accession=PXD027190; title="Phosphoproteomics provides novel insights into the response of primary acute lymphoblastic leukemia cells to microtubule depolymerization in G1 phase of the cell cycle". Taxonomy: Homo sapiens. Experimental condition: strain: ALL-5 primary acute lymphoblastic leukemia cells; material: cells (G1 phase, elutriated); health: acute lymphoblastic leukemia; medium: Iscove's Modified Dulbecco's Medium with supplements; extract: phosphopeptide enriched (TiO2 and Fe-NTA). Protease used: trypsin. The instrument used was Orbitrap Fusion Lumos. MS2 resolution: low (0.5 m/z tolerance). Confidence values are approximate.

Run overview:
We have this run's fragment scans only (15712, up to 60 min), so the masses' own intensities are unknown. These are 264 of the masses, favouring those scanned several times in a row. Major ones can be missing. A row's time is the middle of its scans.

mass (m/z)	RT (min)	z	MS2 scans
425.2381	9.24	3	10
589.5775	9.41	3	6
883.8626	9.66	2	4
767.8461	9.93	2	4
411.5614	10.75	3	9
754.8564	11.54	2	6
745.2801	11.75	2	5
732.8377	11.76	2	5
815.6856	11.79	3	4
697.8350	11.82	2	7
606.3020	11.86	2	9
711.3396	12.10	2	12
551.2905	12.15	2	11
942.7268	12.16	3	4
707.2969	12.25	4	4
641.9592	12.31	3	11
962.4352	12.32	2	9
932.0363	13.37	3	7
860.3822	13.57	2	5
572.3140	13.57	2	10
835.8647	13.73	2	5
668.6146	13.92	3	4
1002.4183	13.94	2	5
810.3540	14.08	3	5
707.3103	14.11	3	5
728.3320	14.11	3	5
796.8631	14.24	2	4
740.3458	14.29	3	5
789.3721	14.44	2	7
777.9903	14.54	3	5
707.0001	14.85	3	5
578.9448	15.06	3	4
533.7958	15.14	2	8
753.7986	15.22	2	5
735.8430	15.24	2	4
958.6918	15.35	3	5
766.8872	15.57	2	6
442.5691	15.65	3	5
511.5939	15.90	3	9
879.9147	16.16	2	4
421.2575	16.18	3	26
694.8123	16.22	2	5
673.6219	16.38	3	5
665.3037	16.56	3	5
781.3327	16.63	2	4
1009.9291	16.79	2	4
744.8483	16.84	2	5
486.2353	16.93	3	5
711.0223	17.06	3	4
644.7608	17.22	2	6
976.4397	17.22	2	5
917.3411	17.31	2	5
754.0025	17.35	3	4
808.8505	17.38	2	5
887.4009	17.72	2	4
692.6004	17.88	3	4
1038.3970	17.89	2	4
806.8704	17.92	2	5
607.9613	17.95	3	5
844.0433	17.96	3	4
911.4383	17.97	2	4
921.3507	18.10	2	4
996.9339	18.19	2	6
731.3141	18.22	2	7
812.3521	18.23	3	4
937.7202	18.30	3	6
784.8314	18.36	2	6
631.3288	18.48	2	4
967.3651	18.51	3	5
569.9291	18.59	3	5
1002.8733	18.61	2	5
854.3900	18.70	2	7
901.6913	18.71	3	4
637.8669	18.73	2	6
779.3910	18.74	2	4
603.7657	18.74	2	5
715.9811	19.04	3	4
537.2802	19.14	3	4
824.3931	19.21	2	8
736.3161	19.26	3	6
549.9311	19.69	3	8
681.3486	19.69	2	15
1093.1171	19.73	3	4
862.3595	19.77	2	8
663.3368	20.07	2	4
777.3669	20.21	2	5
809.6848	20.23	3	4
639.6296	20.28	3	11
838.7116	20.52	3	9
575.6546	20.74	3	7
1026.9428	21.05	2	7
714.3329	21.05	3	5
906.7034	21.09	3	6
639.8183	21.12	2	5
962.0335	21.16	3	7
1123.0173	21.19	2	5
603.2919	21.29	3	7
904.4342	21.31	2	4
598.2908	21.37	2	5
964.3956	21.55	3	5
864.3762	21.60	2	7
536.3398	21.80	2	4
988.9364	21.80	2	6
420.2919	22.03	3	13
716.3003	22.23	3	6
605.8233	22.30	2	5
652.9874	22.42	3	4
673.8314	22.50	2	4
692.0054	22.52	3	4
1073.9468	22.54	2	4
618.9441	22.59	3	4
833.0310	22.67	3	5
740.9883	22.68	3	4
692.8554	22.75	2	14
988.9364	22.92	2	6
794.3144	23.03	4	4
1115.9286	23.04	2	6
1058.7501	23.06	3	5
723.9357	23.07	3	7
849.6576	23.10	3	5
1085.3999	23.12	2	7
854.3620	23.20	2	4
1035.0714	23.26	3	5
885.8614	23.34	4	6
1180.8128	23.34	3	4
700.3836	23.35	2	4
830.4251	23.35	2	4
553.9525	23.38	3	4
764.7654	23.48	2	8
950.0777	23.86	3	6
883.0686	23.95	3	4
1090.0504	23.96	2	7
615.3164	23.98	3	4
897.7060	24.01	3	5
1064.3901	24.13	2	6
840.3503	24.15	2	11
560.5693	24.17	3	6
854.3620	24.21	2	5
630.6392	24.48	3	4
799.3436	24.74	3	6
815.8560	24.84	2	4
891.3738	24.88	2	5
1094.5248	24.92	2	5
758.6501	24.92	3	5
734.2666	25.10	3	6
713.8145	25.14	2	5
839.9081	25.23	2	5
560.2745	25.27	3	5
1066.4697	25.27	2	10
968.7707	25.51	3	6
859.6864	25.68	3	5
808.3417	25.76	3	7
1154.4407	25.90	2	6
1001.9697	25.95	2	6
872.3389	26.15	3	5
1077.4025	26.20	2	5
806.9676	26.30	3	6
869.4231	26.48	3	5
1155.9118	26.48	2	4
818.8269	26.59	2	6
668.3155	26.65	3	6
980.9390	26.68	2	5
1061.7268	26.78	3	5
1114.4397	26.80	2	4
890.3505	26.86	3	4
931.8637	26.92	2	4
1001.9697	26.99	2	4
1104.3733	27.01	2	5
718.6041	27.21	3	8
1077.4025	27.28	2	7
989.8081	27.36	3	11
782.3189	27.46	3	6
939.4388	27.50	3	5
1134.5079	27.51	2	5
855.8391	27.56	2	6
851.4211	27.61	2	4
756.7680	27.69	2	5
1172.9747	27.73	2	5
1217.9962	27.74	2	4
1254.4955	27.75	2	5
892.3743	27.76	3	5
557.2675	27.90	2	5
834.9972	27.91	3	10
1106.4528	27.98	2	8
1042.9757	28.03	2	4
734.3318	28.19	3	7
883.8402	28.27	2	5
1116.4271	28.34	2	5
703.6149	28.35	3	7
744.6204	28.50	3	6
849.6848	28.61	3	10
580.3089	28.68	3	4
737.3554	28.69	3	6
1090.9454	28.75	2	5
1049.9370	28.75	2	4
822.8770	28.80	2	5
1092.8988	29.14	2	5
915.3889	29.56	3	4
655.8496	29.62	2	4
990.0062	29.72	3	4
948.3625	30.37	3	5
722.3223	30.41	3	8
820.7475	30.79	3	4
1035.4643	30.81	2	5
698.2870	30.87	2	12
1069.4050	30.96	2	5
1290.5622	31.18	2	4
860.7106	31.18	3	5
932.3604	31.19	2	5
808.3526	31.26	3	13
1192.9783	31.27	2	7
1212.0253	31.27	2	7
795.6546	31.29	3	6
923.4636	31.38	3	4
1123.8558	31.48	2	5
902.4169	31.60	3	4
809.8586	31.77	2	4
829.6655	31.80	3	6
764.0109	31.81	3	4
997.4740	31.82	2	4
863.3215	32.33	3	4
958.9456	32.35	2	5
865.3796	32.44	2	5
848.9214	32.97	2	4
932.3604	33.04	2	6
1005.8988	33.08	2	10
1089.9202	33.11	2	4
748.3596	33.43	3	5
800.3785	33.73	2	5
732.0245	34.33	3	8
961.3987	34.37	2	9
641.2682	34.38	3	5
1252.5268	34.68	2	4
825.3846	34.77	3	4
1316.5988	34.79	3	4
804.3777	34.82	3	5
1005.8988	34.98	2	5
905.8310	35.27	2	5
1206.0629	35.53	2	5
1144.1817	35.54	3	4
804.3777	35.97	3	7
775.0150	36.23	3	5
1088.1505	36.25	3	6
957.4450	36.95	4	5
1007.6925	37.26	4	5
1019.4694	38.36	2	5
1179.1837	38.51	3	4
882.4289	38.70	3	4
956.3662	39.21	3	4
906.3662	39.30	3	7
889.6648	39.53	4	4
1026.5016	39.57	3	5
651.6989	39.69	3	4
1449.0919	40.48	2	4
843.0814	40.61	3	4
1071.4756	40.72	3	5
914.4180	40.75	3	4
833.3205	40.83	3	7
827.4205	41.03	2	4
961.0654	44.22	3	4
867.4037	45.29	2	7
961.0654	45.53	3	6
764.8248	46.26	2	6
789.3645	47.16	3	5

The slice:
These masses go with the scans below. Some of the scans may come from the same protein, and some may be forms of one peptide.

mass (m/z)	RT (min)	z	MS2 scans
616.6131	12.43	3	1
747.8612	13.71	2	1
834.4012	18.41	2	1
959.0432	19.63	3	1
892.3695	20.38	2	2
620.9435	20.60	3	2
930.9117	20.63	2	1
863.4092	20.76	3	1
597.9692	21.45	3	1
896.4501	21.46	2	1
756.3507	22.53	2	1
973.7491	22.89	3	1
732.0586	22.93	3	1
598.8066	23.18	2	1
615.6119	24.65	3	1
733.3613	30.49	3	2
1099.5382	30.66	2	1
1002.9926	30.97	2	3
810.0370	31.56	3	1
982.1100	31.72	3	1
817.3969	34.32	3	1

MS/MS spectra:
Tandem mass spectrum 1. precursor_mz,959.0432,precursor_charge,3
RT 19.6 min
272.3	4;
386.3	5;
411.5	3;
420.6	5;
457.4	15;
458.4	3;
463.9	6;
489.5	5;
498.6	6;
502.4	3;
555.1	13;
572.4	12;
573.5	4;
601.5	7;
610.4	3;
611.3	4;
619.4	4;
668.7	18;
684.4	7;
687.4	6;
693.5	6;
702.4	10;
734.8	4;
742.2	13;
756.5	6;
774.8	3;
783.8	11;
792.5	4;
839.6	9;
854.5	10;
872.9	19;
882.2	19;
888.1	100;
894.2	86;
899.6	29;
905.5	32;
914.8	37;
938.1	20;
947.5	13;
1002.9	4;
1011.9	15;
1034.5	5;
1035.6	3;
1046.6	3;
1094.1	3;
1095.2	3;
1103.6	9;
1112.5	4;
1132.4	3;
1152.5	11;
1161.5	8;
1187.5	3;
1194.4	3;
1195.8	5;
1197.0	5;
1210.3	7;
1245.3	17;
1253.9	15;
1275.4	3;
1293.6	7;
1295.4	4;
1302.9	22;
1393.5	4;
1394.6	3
Fragment assignments: 1302.9 [b20^2], 872.9 [b13^2], 668.7 [b10^2], 457.4 [y4], 1253.9 [b20-98^2], 1011.9 [b15^2], 742.2 [b11^2], 555.1 [b9-98^2], 572.4 [y5], 783.8 [b12-18^2 or b12-17^2], 1152.5 [b17^2], 702.4 [b5], 854.5 [y7], 1103.6 [b17-98^2], 839.6 [b6], 601.5 [b4], 684.4 [b5-18], 756.5 [y7-98], 463.9 [b7^2], 498.6 [b8-98^2], 687.4 [y6], 386.3 [y3], 1034.5 [y9-98], 420.6 [b6^2], 619.4 [b10-98^2], 1393.5 [y11], 573.5 [y5 13C], 272.3 [y2], 792.5 [b12^2], 1187.5 [y19^2], 1394.6 [y11 13C], 1132.4 [y9], 502.4 [b3], 1194.4 [y10-98], 458.4 [y4 13C], 1035.6 [y9-98 13C]
Likeliest peptide: (tmt)-GSQVTHSS(ph)LEM(ox)TC(cam)YDS(ph)DDANPR
Estimated confidence: 0.65
Alternative assignments: (tmt)-GSQVTHS(ph)SLEM(ox)TC(cam)YDS(ph)DDANPR (prob. 0.30)
These differ only in where the modification sits.

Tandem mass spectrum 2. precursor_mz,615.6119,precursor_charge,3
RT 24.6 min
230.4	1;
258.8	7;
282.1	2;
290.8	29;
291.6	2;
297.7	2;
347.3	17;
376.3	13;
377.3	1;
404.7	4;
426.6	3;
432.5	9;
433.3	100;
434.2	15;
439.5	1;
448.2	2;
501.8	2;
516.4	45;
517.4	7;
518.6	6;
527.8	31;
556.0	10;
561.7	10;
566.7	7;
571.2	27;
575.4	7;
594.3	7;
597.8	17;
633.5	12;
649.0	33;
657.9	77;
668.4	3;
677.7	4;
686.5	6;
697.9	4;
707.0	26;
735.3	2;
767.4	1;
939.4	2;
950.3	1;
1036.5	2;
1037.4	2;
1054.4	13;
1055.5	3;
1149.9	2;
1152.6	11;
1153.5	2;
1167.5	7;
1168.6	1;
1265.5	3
Fragment assignments: 433.3 [y2], 657.9 [b10-98^2], 527.8 [b8-98^2], 290.8 [y3^2], 707.0 [b10^2], 347.3 [y4^2], 434.2 [y2 13C], 376.3 [y1], 1054.4 [b8-98], 633.5 [b9^2], 1152.6 [b8], 1167.5 [b9-98], 686.5 [b11-98^2], 697.9 [b10-18^2], 404.7 [y5^2], 1055.5 [b8-98 13C], 1265.5 [b9], 668.4 [b4], 426.6 [b6-98^2], 735.3 [b11^2], 448.2 [y6^2], 939.4 [b7-98], 1037.4 [b7], 1153.5 [b8 13C], 1168.6 [b9-98 13C], 377.3 [y1 13C], 950.3 [b6]
Likeliest peptide: (tmt)-SGYMS(ph)DSDLM(ox)GK(tmt)
Estimated confidence: 0.95

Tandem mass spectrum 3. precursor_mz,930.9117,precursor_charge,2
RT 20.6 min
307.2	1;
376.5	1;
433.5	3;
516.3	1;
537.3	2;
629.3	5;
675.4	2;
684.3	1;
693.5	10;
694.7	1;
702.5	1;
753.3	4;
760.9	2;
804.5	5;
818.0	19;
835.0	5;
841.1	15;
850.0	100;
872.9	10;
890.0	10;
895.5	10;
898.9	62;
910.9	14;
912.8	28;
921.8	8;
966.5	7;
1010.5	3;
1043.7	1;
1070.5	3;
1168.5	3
Relative to scan 2, this peptide measures about 15.99 Da heavier. The peaks in common include scan 2's y2. Moved by the same mass: scan 2's b6 to 966.5, b8 to 1168.5.
Fragment assignments: 693.5 [y4], 895.5 [y6], 921.8 [p-18^2], 966.5 [b6], 753.3 [b5-98], 1070.5 [b8-98], 1168.5 [b8], 1010.5 [y7], 433.5 [y2], 537.3 [b3]
Likeliest peptide: (tmt)-SGYM(ox)S(ph)DSDLM(ox)GK(tmt)
Estimated confidence: 0.90

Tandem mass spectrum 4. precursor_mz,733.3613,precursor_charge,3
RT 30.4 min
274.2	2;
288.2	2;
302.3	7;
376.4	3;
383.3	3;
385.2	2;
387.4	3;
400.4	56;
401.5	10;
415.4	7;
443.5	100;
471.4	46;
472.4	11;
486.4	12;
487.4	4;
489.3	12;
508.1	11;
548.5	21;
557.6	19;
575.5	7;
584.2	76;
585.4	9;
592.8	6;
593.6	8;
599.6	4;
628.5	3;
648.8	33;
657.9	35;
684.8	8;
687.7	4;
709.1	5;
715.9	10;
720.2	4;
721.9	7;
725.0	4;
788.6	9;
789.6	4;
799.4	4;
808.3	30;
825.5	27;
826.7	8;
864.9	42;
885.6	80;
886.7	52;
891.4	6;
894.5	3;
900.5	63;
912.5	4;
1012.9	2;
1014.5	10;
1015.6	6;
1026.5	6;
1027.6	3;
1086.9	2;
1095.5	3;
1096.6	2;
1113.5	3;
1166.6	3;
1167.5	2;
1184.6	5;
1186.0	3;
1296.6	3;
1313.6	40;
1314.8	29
Fragment assignments: 443.5 [y9^2], 885.6 [y9], 584.2 [y6 or b9-18^2], 400.4 [y4], 886.7 [y9 13C], 471.4 [y5], 1313.6 [b10], 808.3 [b13^2], 1314.8 [b10 13C], 825.5 [b5], 557.6 [b8^2], 472.4 [y5 13C], 508.1 [y10^2], 401.5 [y4 13C], 1014.5 [y10], 788.6 [y8], 826.7 [b5 13C], 592.8 [b9^2], 1026.5 [b7], 1184.6 [b9], 789.6 [y8 13C], 912.5 [b6], 687.7 [y14^2], 628.5 [b4-98], 383.3 [y4-17], 894.5 [b6-18], 1027.6 [b7 13C], 1113.5 [b8], 1166.6 [b9-18], 1167.5 [b9-18 13C], 1086.9 [b9-98]
Likeliest peptide: (tmt)-TS(ph)LDVSNSAEPGFLAPGAR
Estimated confidence: 0.95

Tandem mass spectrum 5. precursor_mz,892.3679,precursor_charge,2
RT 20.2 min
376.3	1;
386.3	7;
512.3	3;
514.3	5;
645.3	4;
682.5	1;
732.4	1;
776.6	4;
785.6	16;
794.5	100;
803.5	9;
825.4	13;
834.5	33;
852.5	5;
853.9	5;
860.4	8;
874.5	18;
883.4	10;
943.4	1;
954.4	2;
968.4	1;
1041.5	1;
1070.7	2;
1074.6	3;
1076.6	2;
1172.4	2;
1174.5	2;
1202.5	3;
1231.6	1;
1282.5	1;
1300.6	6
Fragment assignments: 883.4 [p-18^2], 386.3 [y3], 1300.6 [b11-98], 514.3 [b3-98], 645.3 [b4-98], 512.3 [y5-98], 1074.6 [y11-98], 1174.5 [b9], 1076.6 [b9-98], 732.4 [b5-98], 1231.6 [b10], 682.5 [y7-98], 943.4 [y10-98]
Likeliest peptide: (tmt)-TNS(ph)MSSSGLGS(ph)PNR
Estimated confidence: 0.65
Alternative assignments: (tmt)-T(ph)NSMSSSGLGS(ph)PNR (prob. 0.25)
These differ only in where the modification sits.

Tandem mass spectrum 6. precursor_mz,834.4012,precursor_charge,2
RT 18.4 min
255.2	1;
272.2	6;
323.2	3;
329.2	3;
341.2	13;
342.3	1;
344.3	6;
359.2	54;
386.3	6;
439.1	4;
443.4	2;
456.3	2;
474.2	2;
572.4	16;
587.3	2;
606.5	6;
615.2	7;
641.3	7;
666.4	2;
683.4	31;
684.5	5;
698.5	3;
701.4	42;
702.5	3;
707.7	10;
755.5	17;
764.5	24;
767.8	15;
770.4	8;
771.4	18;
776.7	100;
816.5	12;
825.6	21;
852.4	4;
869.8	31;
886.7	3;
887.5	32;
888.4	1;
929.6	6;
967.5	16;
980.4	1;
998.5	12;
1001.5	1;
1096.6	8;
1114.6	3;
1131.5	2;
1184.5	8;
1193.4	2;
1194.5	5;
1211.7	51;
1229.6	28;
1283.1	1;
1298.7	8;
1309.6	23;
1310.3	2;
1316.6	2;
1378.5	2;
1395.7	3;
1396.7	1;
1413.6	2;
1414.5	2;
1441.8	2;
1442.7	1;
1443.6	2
Fragment assignments: 359.2 [y3], 1211.7 [b9-98], 701.4 [y6], 1309.6 [b9], 825.6 [p-18^2], 967.5 [b6], 572.4 [b3], 341.2 [y3-18], 816.5 [y7], 998.5 [y9-98], 1184.5 [y11-98], 1298.7 [b10-98], 641.3 [b4-98], 272.2 [y2], 386.3 [b1], 929.6 [y8], 606.5 [b9-98^2], 1194.5 [b8], 852.4 [b5], 698.5 [b11-98^2], 1395.7 [b11-98], 702.5 [y6 13C], 443.4 [b2], 587.3 [y5], 474.2 [y4]
Likeliest peptide: (tmt)-RGES(ph)LDNLDSPR
Estimated confidence: 0.99

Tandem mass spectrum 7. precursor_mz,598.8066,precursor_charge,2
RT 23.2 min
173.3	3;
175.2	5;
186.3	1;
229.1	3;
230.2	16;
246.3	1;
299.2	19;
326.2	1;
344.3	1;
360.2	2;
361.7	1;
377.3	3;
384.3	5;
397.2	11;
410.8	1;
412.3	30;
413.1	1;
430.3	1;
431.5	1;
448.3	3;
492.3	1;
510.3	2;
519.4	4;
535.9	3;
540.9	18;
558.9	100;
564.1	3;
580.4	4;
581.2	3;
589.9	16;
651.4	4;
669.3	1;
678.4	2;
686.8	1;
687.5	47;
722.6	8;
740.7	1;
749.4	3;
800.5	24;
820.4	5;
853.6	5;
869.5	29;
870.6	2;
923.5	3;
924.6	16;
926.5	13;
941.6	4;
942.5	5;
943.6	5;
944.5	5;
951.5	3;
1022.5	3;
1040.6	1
Fragment assignments: 687.5 [y7], 412.3 [b2-98], 800.5 [y8], 589.9 [p-18^2], 924.6 [b8-98], 397.2 [b1], 722.6 [b6-98], 175.2 [y1], 820.4 [b6], 853.6 [b7-98], 519.4 [y5], 580.4 [b4-98], 651.4 [b5-98], 749.4 [b5], 448.3 [y4], 377.3 [y3], 923.5 [a7], 1022.5 [b8], 951.5 [b7], 229.1 [y2-17], 360.2 [y3-17], 678.4 [b4], 510.3 [b2], 492.3 [b2-18]
Likeliest peptide: (tmt)-S(ph)LPAAAMAR
Estimated confidence: 0.99

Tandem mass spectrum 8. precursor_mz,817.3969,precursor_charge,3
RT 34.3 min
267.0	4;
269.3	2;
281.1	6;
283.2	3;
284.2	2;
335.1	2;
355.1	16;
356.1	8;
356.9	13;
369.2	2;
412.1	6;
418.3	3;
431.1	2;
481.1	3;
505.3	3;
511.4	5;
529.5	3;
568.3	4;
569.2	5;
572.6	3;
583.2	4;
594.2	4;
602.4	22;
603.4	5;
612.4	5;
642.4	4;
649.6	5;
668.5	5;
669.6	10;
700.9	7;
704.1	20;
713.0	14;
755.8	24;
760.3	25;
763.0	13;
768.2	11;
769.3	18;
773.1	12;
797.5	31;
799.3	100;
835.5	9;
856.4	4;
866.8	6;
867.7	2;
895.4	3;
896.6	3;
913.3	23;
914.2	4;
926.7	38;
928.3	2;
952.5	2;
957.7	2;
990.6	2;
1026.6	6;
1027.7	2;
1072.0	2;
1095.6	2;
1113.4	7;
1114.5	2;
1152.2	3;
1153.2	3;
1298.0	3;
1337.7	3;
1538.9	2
Fragment assignments: 799.3 [y16-98^2], 926.7 [b7], 797.5 [b14^2], 760.3 [b13-18^2], 755.8 [b5], 913.3 [y8], 602.4 [y5], 704.1 [b12-18^2], 769.3 [y6], 713.0 [b12^2], 763.0 [y14^2], 669.6 [b11^2], 1113.4 [y10], 1026.6 [y9], 612.4 [y11-18^2], 603.4 [y5 13C], 511.4 [b3-18], 642.4 [b4], 856.4 [y7], 914.2 [y8 13C], 1337.7 [b11], 572.6 [y11-98^2], 895.4 [y8-18], 529.5 [b3], 505.3 [y4], 418.3 [y3], 1027.7 [y9 13C], 1114.5 [y10 13C], 952.5 [y18-18^2]
Likeliest peptide: (tmt)-LGELLGNPEGQSLGSS(ph)PSQDR
Estimated confidence: 0.80
Alternative assignments: (tmt)-LGELLGNPEGQSLGS(ph)SPSQDR (prob. 0.15)
These differ only in where the modification sits.

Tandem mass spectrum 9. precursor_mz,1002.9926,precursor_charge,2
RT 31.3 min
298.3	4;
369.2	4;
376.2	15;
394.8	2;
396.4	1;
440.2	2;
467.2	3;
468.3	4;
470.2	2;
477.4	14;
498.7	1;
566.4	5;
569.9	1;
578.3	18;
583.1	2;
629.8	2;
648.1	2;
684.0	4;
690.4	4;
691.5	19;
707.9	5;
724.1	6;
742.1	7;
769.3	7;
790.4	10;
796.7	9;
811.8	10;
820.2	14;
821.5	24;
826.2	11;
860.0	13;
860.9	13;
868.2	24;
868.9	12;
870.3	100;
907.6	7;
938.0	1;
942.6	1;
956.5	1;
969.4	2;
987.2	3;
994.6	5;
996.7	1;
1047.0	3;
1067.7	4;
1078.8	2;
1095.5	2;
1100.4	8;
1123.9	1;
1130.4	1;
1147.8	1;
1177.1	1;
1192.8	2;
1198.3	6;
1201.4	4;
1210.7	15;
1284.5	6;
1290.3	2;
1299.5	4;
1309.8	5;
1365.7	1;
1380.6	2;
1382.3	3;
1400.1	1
Fragment assignments: 691.5 [y3], 376.2 [y1], 820.2 [y4], 826.2 [b5]
Likeliest peptide: (tmt)-C(cam)GHEITEEEWEK(tmt)
Estimated confidence: 0.35
Alternative assignments: other (prob. 0.65)

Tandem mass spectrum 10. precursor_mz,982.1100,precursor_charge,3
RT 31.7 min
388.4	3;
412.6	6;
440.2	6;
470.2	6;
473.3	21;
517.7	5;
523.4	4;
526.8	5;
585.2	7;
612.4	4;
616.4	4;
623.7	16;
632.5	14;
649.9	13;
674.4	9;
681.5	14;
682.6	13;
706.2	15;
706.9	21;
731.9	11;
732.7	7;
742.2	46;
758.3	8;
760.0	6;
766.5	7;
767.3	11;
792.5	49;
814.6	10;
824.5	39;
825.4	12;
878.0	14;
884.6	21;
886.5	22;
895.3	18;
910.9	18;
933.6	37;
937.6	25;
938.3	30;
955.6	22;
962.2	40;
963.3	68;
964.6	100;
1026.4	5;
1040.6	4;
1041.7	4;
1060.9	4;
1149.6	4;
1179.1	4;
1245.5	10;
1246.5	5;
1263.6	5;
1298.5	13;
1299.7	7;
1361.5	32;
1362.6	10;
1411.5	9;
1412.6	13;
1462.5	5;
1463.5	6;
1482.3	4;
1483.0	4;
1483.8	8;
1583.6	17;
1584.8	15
Fragment assignments: 792.5 [b13^2], 742.2 [b12^2], 824.5 [y5], 1361.5 [y10], 473.3 [y2], 884.6 [y7-98], 895.3 [y6], 1583.6 [b13], 706.2 [b11^2], 1584.8 [b13 13C], 681.5 [y10^2], 649.9 [b10^2], 1298.5 [b10], 825.4 [y5 13C], 767.3 [y12^2], 731.9 [y11^2], 1362.6 [y10 13C], 1411.5 [b11], 758.3 [y12-18^2], 412.6 [y5^2], 1263.6 [y10-98], 1462.5 [y11], 1040.6 [b8], 1149.6 [y8], 388.4 [b2]
Likeliest peptide: (tmt)-SASSYSDIEEIATPDS(ph)SAPSS(ph)PK(tmt)
Estimated confidence: 0.65
Alternative assignments: (tmt)-SASSYSDIEEIATPDSS(ph)APSS(ph)PK(tmt) (prob. 0.15); (tmt)-SASSYSDIEEIATPDS(ph)SAPS(ph)SPK(tmt) (prob. 0.10)
These differ only in where the modification sits.

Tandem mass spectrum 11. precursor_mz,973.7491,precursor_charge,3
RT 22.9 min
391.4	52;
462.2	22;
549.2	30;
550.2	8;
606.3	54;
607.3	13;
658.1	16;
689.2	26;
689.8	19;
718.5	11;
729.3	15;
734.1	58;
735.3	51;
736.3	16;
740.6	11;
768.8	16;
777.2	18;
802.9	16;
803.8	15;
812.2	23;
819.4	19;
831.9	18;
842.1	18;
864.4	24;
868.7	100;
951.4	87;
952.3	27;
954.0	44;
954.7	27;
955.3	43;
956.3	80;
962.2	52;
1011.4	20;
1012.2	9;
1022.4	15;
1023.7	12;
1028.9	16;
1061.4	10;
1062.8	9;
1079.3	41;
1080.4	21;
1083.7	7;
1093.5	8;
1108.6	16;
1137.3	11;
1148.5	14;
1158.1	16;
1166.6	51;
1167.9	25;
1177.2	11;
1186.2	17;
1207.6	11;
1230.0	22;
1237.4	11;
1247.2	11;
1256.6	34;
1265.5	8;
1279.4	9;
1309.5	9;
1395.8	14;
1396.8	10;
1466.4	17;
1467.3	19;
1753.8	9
Fragment assignments: 951.4 [y9], 734.1 [b14^2], 606.3 [y6], 391.4 [y3], 1166.6 [y12], 735.3 [y7], 955.3 [y20^2], 1079.3 [y11], 549.2 [y5], 952.3 [y9 13C], 864.4 [y8], 462.2 [y4], 1230.0 [b25^2], 1080.4 [y11 13C], 1011.4 [b9], 842.1 [y18^2], 777.2 [b15^2], 1186.2 [b24^2], 736.3 [y7 13C], 1108.6 [b23-98^2 or b10], 1028.9 [b21^2], 729.3 [b7], 1022.4 [y10], 1148.5 [y12-18 or b23-18^2], 607.3 [y6 13C], 1237.4 [b11], 1177.2 [b24-18^2], 1137.3 [b24-98^2], 1061.4 [y11-18], 1753.8 [b17], 1012.2 [b9 13C], 550.2 [y5 13C], 1083.7 [b22-18^2]
Likeliest peptide: (tmt)-GGAGGEAS(ph)DPESAASSLSGASEEGSASER
Estimated confidence: 0.98

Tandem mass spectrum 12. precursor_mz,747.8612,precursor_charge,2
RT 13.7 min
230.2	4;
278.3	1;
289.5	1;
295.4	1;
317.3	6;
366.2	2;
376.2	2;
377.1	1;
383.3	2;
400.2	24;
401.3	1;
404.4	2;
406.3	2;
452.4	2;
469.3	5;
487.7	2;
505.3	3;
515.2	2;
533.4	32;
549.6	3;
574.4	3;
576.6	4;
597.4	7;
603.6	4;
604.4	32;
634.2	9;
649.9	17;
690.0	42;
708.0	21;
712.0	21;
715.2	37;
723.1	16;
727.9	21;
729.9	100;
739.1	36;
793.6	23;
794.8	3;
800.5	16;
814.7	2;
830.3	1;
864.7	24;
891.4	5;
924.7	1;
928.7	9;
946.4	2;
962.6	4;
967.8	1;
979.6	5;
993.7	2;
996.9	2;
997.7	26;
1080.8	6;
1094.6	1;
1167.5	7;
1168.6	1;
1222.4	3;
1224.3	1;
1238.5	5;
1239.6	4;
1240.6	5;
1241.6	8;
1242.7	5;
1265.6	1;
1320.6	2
Fragment assignments: 739.1 [p-18^2], 533.4 [b3], 604.4 [b4], 997.7 [b8-98], 864.7 [y8-98], 400.2 [y3], 793.6 [y7-98], 800.5 [b6], 928.7 [b7], 597.4 [y5-98], 1080.8 [y10-98], 317.3 [b1], 891.4 [y7], 469.3 [y4-98], 962.6 [y8], 505.3 [a3], 515.2 [b3-18], 404.4 [b2], 401.3 [y3 13C], 1094.6 [b9-98]
Likeliest peptide: (tmt)-SSEAPVQS(ph)PQR
Estimated confidence: 0.99

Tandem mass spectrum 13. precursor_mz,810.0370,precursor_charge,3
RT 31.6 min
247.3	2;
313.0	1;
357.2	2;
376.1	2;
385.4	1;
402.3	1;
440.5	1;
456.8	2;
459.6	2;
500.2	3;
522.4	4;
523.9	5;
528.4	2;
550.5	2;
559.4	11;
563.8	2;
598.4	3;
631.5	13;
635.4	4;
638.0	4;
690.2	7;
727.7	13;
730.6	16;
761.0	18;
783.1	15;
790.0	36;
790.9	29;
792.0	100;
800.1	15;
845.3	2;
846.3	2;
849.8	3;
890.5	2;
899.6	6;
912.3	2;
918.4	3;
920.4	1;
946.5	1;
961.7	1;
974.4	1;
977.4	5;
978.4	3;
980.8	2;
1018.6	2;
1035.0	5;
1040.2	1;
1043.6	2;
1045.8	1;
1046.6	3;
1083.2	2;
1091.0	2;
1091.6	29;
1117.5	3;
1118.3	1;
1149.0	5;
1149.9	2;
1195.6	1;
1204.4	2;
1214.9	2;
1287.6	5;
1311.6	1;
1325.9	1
Fragment assignments: 792.0 [b12^2], 1091.6 [b17^2], 730.6 [y6], 631.5 [y5], 559.4 [b8^2], 899.6 [b14^2], 977.4 [b15^2], 1035.0 [b16^2], 1149.0 [b18^2], 1287.6 [b10-98], 522.4 [y9^2], 1117.5 [b8], 1046.6 [b7], 849.8 [b13^2], 918.4 [b6], 1204.4 [b9], 563.8 [y10-98^2], 1043.6 [y9], 845.3 [y7], 247.3 [y2], 1118.3 [b8 13C]
Likeliest peptide: (tmt)-SEDELDQAST(ph)PTDVRDIDL
Estimated confidence: 0.95

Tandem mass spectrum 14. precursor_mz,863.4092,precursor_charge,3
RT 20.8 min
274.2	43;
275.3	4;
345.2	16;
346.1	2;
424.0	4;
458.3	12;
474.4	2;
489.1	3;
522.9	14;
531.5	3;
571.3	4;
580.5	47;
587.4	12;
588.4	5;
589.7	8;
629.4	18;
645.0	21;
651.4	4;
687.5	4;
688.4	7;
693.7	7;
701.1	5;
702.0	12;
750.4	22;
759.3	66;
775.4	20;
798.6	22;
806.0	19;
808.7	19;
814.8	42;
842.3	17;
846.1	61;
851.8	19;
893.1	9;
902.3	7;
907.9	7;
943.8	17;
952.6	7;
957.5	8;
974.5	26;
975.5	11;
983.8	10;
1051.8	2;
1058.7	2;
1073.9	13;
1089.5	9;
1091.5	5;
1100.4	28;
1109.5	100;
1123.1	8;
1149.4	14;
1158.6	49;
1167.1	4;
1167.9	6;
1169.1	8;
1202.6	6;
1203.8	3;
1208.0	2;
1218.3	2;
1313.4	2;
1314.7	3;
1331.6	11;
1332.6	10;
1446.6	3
Fragment assignments: 1109.5 [b17-98^2], 759.3 [b10-98^2], 580.5 [b7-98^2], 274.2 [y2], 1100.4 [b16^2], 974.5 [y9], 750.4 [b9^2], 645.0 [b8-98^2], 775.4 [y7], 629.4 [b7^2], 345.2 [b1], 522.9 [b6-98^2], 587.4 [y5], 458.3 [b5-98^2], 975.5 [y9 13C], 1331.6 [y12], 1332.6 [y12 13C], 1089.5 [y10], 957.5 [y9-17], 952.6 [b14-98^2], 902.3 [b13-98^2], 693.7 [b8^2], 688.4 [y6], 907.9 [b12^2], 1202.6 [y11], 1091.5 [b16-18^2], 588.4 [y5 13C], 1314.7 [y12-17], 1446.6 [y13], 1203.8 [y11 13C], 489.1 [b3], 1208.0 [b18^2], 1051.8 [b16-98^2]
Likeliest peptide: (tmt)-DGSK(tmt)S(ph)EDELDQASTPTDVR
Estimated confidence: 0.85
Alternative assignments: (tmt)-DGS(ph)K(tmt)SEDELDQASTPTDVR (prob. 0.15)
These differ only in where the modification sits.

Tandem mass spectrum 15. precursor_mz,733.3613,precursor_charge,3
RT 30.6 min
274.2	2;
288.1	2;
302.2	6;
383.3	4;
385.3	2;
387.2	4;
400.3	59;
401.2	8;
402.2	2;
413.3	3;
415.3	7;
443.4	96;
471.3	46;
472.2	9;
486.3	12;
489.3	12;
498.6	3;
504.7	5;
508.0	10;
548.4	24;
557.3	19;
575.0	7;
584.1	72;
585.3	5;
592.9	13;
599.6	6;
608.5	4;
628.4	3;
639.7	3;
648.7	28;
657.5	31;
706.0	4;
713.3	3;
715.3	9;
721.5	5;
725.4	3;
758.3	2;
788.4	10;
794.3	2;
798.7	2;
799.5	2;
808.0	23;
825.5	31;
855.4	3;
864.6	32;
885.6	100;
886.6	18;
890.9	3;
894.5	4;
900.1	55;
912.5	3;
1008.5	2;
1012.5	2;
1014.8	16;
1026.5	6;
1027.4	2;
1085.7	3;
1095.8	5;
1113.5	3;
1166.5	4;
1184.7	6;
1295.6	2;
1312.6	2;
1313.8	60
The same precursor as scan 4 and at about the same time. Recurring here: that scan's b13^2, y4, y5, y8, y9, y9^2, y10 and y10^2.
Fragment assignments: 885.6 [y9], 443.4 [y9^2], 584.1 [b9-18^2 or y6], 1313.8 [b10], 400.3 [y4], 900.1 [b15^2], 471.3 [y5], 864.6 [b14^2], 657.5 [b10^2], 825.5 [b5], 648.7 [b10-18^2], 808.0 [b13^2], 557.3 [b8^2], 886.6 [y9 13C], 1014.8 [y10], 592.9 [b9^2], 508.0 [y10^2], 788.4 [y8], 472.2 [y5 13C], 401.2 [y4 13C], 1184.7 [b9], 1026.5 [b7], 706.0 [b11^2], 894.5 [b6-18], 608.5 [b10-98^2], 383.3 [y4-17], 628.4 [b4-98], 912.5 [b6], 1113.5 [b8], 1085.7 [y11], 890.9 [b15-18^2], 725.4 [b12-18^2], 1008.5 [b7-18], 1312.6 [b11-98], 1295.6 [b10-18], 1027.4 [b7 13C]
Likeliest peptide: (tmt)-TS(ph)LDVSNSAEPGFLAPGAR
Estimated confidence: 0.90
Alternative assignments: (tmt)-T(ph)SLDVSNSAEPGFLAPGAR (prob. 0.10)
These differ only in where the modification sits.

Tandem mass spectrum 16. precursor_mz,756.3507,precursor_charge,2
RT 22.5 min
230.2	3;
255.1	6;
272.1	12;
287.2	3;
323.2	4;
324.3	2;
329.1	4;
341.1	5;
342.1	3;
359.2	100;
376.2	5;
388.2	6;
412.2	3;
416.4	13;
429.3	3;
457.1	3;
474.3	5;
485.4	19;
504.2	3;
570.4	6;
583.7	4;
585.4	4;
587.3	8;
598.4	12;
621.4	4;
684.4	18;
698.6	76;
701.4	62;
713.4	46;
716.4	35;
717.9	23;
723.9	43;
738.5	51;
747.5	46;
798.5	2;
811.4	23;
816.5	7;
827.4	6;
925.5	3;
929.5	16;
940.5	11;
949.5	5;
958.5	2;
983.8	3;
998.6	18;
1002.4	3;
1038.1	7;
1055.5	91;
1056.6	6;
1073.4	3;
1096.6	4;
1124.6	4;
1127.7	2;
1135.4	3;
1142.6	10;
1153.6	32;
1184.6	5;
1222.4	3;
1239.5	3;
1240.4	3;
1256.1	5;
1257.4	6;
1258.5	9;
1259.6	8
Relative to scan 6, the neutral mass is about 156.10 Da lighter. Shared peaks include that scan's y2, y3, y4, y5, y6, y7 and y8. Moved by the same mass: that scan's b2 to 287.2 (b1 here), b3 to 416.4 (b2 here), b6 to 811.4 (b5 here), b9 to 1153.6 (b8 here).
Fragment assignments: 359.2 [y3], 1055.5 [b8-98], 701.4 [y6], 713.4 [b5-98], 747.5 [p-18^2], 1153.6 [b8], 811.4 [b5], 485.4 [b3-98], 684.4 [y6-17], 998.6 [y9-98], 929.5 [y8], 416.4 [b2], 598.4 [b4-98], 272.1 [y2], 940.5 [b7-98], 1142.6 [b9-98], 587.3 [y5], 816.5 [y7], 827.4 [b6-98], 1056.6 [b8-98 13C], 388.2 [a2], 474.3 [y4], 1096.6 [y9], 287.2 [b1], 925.5 [b6], 1240.4 [b9], 1135.4 [b8-18], 1239.5 [b10-98], 1127.7 [y10-98]
Likeliest peptide: (tmt)-GES(ph)LDNLDSPR
Estimated confidence: 0.99

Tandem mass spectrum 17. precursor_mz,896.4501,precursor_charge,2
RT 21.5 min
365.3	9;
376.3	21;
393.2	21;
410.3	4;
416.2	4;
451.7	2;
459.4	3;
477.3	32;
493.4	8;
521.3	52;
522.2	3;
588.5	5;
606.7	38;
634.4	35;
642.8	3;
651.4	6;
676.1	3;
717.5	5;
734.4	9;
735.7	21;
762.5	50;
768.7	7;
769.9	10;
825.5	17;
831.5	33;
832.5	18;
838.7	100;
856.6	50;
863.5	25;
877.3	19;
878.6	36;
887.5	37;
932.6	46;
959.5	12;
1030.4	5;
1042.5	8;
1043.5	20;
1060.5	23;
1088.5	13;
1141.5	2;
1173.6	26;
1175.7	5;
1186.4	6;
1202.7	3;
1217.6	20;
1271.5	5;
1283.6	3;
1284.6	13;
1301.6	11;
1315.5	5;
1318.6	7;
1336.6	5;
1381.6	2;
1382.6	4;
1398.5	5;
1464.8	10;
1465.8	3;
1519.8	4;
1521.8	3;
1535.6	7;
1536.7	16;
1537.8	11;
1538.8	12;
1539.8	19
Fragment assignments: 521.3 [b2], 762.5 [b4], 932.6 [y6-98], 887.5 [p-18^2], 634.4 [b3], 831.5 [b5-98], 477.3 [y2], 1173.6 [y8-98], 863.5 [y5], 1060.5 [y7-98], 393.2 [b1], 376.3 [y1], 1217.6 [b8-98], 832.5 [b5-98 13C], 1088.5 [b7-98], 959.5 [b6-98], 734.4 [a4], 365.3 [a1], 493.4 [a2], 1318.6 [b9-98], 651.4 [y9-98^2], 1186.4 [b7], 717.5 [y4-18], 1398.5 [b9-18], 1030.4 [y6], 1315.5 [b8], 1382.6 [y9-17], 522.2 [b2 13C], 459.4 [y2-18], 1141.5 [y7-17], 1381.6 [y9-18]
Likeliest peptide: (tmt)-YQLQS(ph)QEETK(tmt)
Estimated confidence: 0.99

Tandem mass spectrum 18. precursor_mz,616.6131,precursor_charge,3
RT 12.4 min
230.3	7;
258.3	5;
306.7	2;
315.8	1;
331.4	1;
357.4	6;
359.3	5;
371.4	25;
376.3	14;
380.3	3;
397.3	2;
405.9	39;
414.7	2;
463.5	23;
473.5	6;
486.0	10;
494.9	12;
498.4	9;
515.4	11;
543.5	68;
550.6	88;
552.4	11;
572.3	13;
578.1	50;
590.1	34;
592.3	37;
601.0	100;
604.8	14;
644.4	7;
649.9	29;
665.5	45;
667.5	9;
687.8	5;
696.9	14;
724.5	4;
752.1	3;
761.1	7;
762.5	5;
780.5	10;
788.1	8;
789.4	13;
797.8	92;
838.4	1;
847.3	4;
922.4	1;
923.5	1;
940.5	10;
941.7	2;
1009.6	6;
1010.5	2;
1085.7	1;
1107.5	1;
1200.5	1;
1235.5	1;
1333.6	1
Fragment assignments: 601.0 [b8-98^2], 550.6 [y3], 543.5 [b7-98^2], 665.5 [y4], 405.9 [b5-98^2], 592.3 [b7^2], 649.9 [b8^2], 371.4 [b4^2], 463.5 [y2], 376.3 [y1], 515.4 [b2], 940.5 [y6], 486.0 [b6-98^2], 780.5 [y5], 667.5 [y9^2], 498.4 [b2-17], 644.4 [b9-98^2], 1009.6 [y7-98], 762.5 [y5-18], 359.3 [b1], 687.8 [b10-98^2], 258.3 [b2^2], 724.5 [b4-17], 306.7 [b3^2], 1010.5 [y7-98 13C], 1200.5 [b8-98], 1085.7 [b7-98], 1235.5 [y9-98], 1107.5 [y7], 1333.6 [y9]
Likeliest peptide: (tmt)-ERPES(ph)C(cam)DDSSK(tmt)
Estimated confidence: 0.99

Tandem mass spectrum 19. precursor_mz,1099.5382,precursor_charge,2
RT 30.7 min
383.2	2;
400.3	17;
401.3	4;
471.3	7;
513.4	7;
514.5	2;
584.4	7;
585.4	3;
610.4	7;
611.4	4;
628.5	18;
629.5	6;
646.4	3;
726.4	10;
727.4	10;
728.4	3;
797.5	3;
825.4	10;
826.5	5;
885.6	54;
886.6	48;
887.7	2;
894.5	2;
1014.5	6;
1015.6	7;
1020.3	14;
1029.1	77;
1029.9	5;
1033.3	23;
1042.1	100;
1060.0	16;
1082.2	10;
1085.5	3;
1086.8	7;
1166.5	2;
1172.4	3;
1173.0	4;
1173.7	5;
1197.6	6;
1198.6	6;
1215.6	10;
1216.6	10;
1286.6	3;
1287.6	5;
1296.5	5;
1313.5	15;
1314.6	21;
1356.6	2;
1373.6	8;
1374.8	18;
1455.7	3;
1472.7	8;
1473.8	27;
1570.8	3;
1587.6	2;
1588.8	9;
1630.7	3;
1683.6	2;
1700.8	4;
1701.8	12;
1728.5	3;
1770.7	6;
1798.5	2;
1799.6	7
Same neutral mass as scan 4, at another charge and at about the same time. Recurring here: that scan's b5, b10, y5, y9 and y10.
Fragment assignments: 885.6 [y9], 628.5 [b4-98], 400.3 [y4 or b2-98], 1313.5 [b10], 1215.6 [b10-98], 727.4 [b5-98], 726.4 [b4], 825.4 [b5], 1472.7 [y15], 1373.6 [y14], 1086.8 [b9-98], 513.4 [b3-98], 471.3 [y5], 1015.6 [b8-98], 584.4 [y6], 629.5 [b4-98 13C], 1014.5 [y10], 1296.5 [b10-17], 826.5 [b5 13C], 1455.7 [y15-17], 728.4 [b5-98 13C], 1570.8 [y16-17], 585.4 [y6 13C], 1286.6 [y13], 797.5 [a5], 894.5 [b6-18], 383.2 [y4-17], 1587.6 [y16], 1166.5 [b9-18], 514.5 [b3-98 13C], 1356.6 [y14-17]
Likeliest peptide: (tmt)-TS(ph)LDVSNSAEPGFLAPGAR
Estimated confidence: 0.85
Alternative assignments: (tmt)-T(ph)SLDVSNSAEPGFLAPGAR (prob. 0.15)
These differ only in where the modification sits.

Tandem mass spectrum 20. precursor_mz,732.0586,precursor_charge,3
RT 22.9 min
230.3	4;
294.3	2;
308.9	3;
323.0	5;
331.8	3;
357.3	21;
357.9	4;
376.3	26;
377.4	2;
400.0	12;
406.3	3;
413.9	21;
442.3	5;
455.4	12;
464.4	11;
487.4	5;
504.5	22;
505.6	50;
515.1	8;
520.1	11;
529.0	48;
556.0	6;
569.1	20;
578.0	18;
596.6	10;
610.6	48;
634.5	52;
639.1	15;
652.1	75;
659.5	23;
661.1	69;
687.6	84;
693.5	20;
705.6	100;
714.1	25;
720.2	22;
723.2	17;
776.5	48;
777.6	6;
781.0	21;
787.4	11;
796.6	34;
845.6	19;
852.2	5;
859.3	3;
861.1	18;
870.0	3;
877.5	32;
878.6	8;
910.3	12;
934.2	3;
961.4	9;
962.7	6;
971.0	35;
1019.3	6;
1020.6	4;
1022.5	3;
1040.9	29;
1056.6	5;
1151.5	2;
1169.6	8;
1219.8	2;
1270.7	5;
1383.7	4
Fragment assignments: 705.6 [y4], 661.1 [b8-98^2], 634.5 [y3], 505.6 [y2], 776.5 [y5], 529.0 [b6-98^2], 610.6 [b7-98^2], 796.6 [b11-98^2], 877.5 [y6], 1040.9 [y7], 376.3 [y1], 659.5 [b7^2], 781.0 [b10^2], 357.3 [b3-98^2], 413.9 [b4-98^2], 569.1 [b6-18^2], 845.6 [b11^2], 861.1 [b12-98^2], 578.0 [b6^2], 910.3 [b12^2], 464.4 [b5-98^2], 1169.6 [y8], 878.6 [y6 13C], 777.6 [y5 13C], 487.4 [y2-18], 323.0 [b2^2], 1270.7 [y9], 1056.6 [b6-98], 1383.7 [y10], 406.3 [b3^2], 1219.8 [b7-98], 377.4 [y1 13C], 294.3 [b1^2]
Likeliest peptide: (tmt)-K(tmt)GS(ph)ITEYTAAEEK(tmt)
Estimated confidence: 0.99

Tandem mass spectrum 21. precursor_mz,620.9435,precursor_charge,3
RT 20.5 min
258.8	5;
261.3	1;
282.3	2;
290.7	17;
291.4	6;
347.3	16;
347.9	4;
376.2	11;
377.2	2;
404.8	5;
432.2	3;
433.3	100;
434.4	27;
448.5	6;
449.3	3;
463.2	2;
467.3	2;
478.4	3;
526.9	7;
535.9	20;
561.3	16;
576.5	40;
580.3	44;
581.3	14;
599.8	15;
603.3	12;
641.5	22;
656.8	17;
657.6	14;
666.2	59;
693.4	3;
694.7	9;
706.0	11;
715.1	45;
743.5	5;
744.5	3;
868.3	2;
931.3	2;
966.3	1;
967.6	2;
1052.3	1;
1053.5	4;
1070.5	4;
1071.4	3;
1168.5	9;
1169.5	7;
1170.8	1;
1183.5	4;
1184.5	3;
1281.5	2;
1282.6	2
The same neutral mass as scan 3, at another charge and at about the same time. The peaks in common include scan 3's b6, b8, y2 and y4.
Fragment assignments: 433.3 [y2], 666.2 [b10-98^2 or b4-18], 715.1 [b10^2], 580.3 [y3], 434.4 [y2 13C], 641.5 [b9^2], 535.9 [b8-98^2], 290.7 [y3^2], 347.3 [y4^2], 581.3 [y3 13C], 376.2 [y1], 706.0 [b10-18^2], 1168.5 [b8], 694.7 [b11-98^2], 1169.5 [b8 13C], 448.5 [y6^2], 404.8 [y5^2], 743.5 [b11^2], 1053.5 [b7], 1070.5 [b8-98], 1183.5 [b9-98], 1071.4 [b8-98 13C], 478.4 [b7-98^2], 693.4 [y4], 1184.5 [b9-98 13C], 377.2 [y1 13C], 1281.5 [b9], 868.3 [b6-98], 966.3 [b6]
Likeliest peptide: (tmt)-SGYM(ox)S(ph)DSDLM(ox)GK(tmt)
Estimated confidence: 0.60
Alternative assignments: (tmt)-S(ph)GYM(ox)SDSDLM(ox)GK(tmt) (prob. 0.40)
These differ only in where the modification sits.

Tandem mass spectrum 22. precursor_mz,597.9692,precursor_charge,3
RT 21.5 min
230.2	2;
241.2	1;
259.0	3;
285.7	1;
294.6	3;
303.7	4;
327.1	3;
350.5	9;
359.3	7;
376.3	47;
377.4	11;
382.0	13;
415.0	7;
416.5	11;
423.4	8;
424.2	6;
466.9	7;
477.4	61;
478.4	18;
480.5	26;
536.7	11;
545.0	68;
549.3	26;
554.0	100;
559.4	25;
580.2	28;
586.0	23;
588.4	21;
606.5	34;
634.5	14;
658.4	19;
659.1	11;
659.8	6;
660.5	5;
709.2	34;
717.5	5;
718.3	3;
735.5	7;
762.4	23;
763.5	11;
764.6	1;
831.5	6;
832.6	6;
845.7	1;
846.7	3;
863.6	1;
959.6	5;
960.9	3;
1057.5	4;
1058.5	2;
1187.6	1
The same neutral mass as scan 17, at another charge and at about the same time. Shared peaks include scan 17's b3, b4, y1, y2 and y5.
Fragment assignments: 545.0 [b7-98^2], 477.4 [y2], 376.3 [y1], 709.2 [b9^2], 606.5 [y3 or a3], 580.2 [y7^2], 480.5 [b6-98^2], 762.4 [b4], 588.4 [y3-18], 658.4 [b8^2], 478.4 [y2 13C], 634.5 [b3], 382.0 [b4^2], 377.4 [y1 13C], 763.5 [b4 13C], 416.5 [b5-98^2], 423.4 [y5-18^2], 359.3 [y1-17], 735.5 [y4], 466.9 [y6-98^2], 831.5 [b5-98], 959.6 [b6-98], 717.5 [y4-18], 1057.5 [b6], 303.7 [y3^2], 1058.5 [b6 13C], 863.6 [y5]
Likeliest peptide: (tmt)-YQLQS(ph)QEETK(tmt)
Estimated confidence: 0.99

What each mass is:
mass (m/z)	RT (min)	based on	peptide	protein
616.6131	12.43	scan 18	(tmt)-ERPES(ph)C(cam)DDSSK(tmt)	NAV1
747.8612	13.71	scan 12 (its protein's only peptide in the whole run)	(tmt)-SSEAPVQS(ph)PQR	ANKRD27 (rests on one peptide)
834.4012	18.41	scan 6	(tmt)-RGES(ph)LDNLDSPR	LMO7
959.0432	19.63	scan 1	(tmt)-GSQVTHSS(ph)LEM(ox)TC(cam)YDS(ph)DDANPR (site uncertain)	NAV1
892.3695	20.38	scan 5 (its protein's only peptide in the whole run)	(tmt)-TNS(ph)MSSSGLGS(ph)PNR (site uncertain)	CNOT2 (rests on one peptide)
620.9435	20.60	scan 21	(tmt)-SGYM(ox)S(ph)DSDLM(ox)GK(tmt) (site uncertain)	NAV1
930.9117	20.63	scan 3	(tmt)-SGYM(ox)S(ph)DSDLM(ox)GK(tmt)	NAV1
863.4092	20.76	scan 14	(tmt)-DGSK(tmt)S(ph)EDELDQASTPTDVR (site uncertain)	CCND2
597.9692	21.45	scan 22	(tmt)-YQLQS(ph)QEETK(tmt)	NAV1
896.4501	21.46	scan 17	(tmt)-YQLQS(ph)QEETK(tmt)	NAV1
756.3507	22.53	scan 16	(tmt)-GES(ph)LDNLDSPR	LMO7
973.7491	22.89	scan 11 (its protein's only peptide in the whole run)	(tmt)-GGAGGEAS(ph)DPESAASSLSGASEEGSASER	CCDC106 (rests on one peptide)
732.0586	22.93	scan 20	(tmt)-K(tmt)GS(ph)ITEYTAAEEK(tmt)	BNIP2
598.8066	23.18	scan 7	(tmt)-S(ph)LPAAAMAR	SF1 (or a close relative)
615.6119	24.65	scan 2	(tmt)-SGYMS(ph)DSDLM(ox)GK(tmt)	NAV1
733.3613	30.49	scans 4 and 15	(tmt)-TS(ph)LDVSNSAEPGFLAPGAR	NAV1
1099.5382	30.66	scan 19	(tmt)-TS(ph)LDVSNSAEPGFLAPGAR (site uncertain)	NAV1
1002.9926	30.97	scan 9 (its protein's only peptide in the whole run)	(tmt)-C(cam)GHEITEEEWEK(tmt) (only a guess)	RNF32, if the peptide is right (rests on one peptide)
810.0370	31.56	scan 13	(tmt)-SEDELDQAST(ph)PTDVRDIDL	CCND2
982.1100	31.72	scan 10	(tmt)-SASSYSDIEEIATPDS(ph)SAPSS(ph)PK(tmt) (site uncertain)	NAV1
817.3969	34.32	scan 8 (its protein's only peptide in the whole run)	(tmt)-LGELLGNPEGQSLGSS(ph)PSQDR (site uncertain)	ZNF623 (rests on one peptide)

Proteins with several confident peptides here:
- Scans 1, 2, 3, 4, 10, 15, 17, 18, 19, 21 and 22: 6 peptides of Neuron navigator 1 (NAV1, Q8NEY1). These scans cover residues 281-302, 387-398, 503-513, 647-665, 950-959 and 1233-1255 of its 1877 residues.
- Scans 6 and 16: 2 peptides of LIM domain only protein 7 (LMO7, Q8WWI1). These scans cover residues 1507-1518 of its 1683 residues.
- Scans 13 and 14: 2 peptides of G1/S-specific cyclin-D2 (CCND2, P30279). These scans cover residues 267-289 of its 289 residues.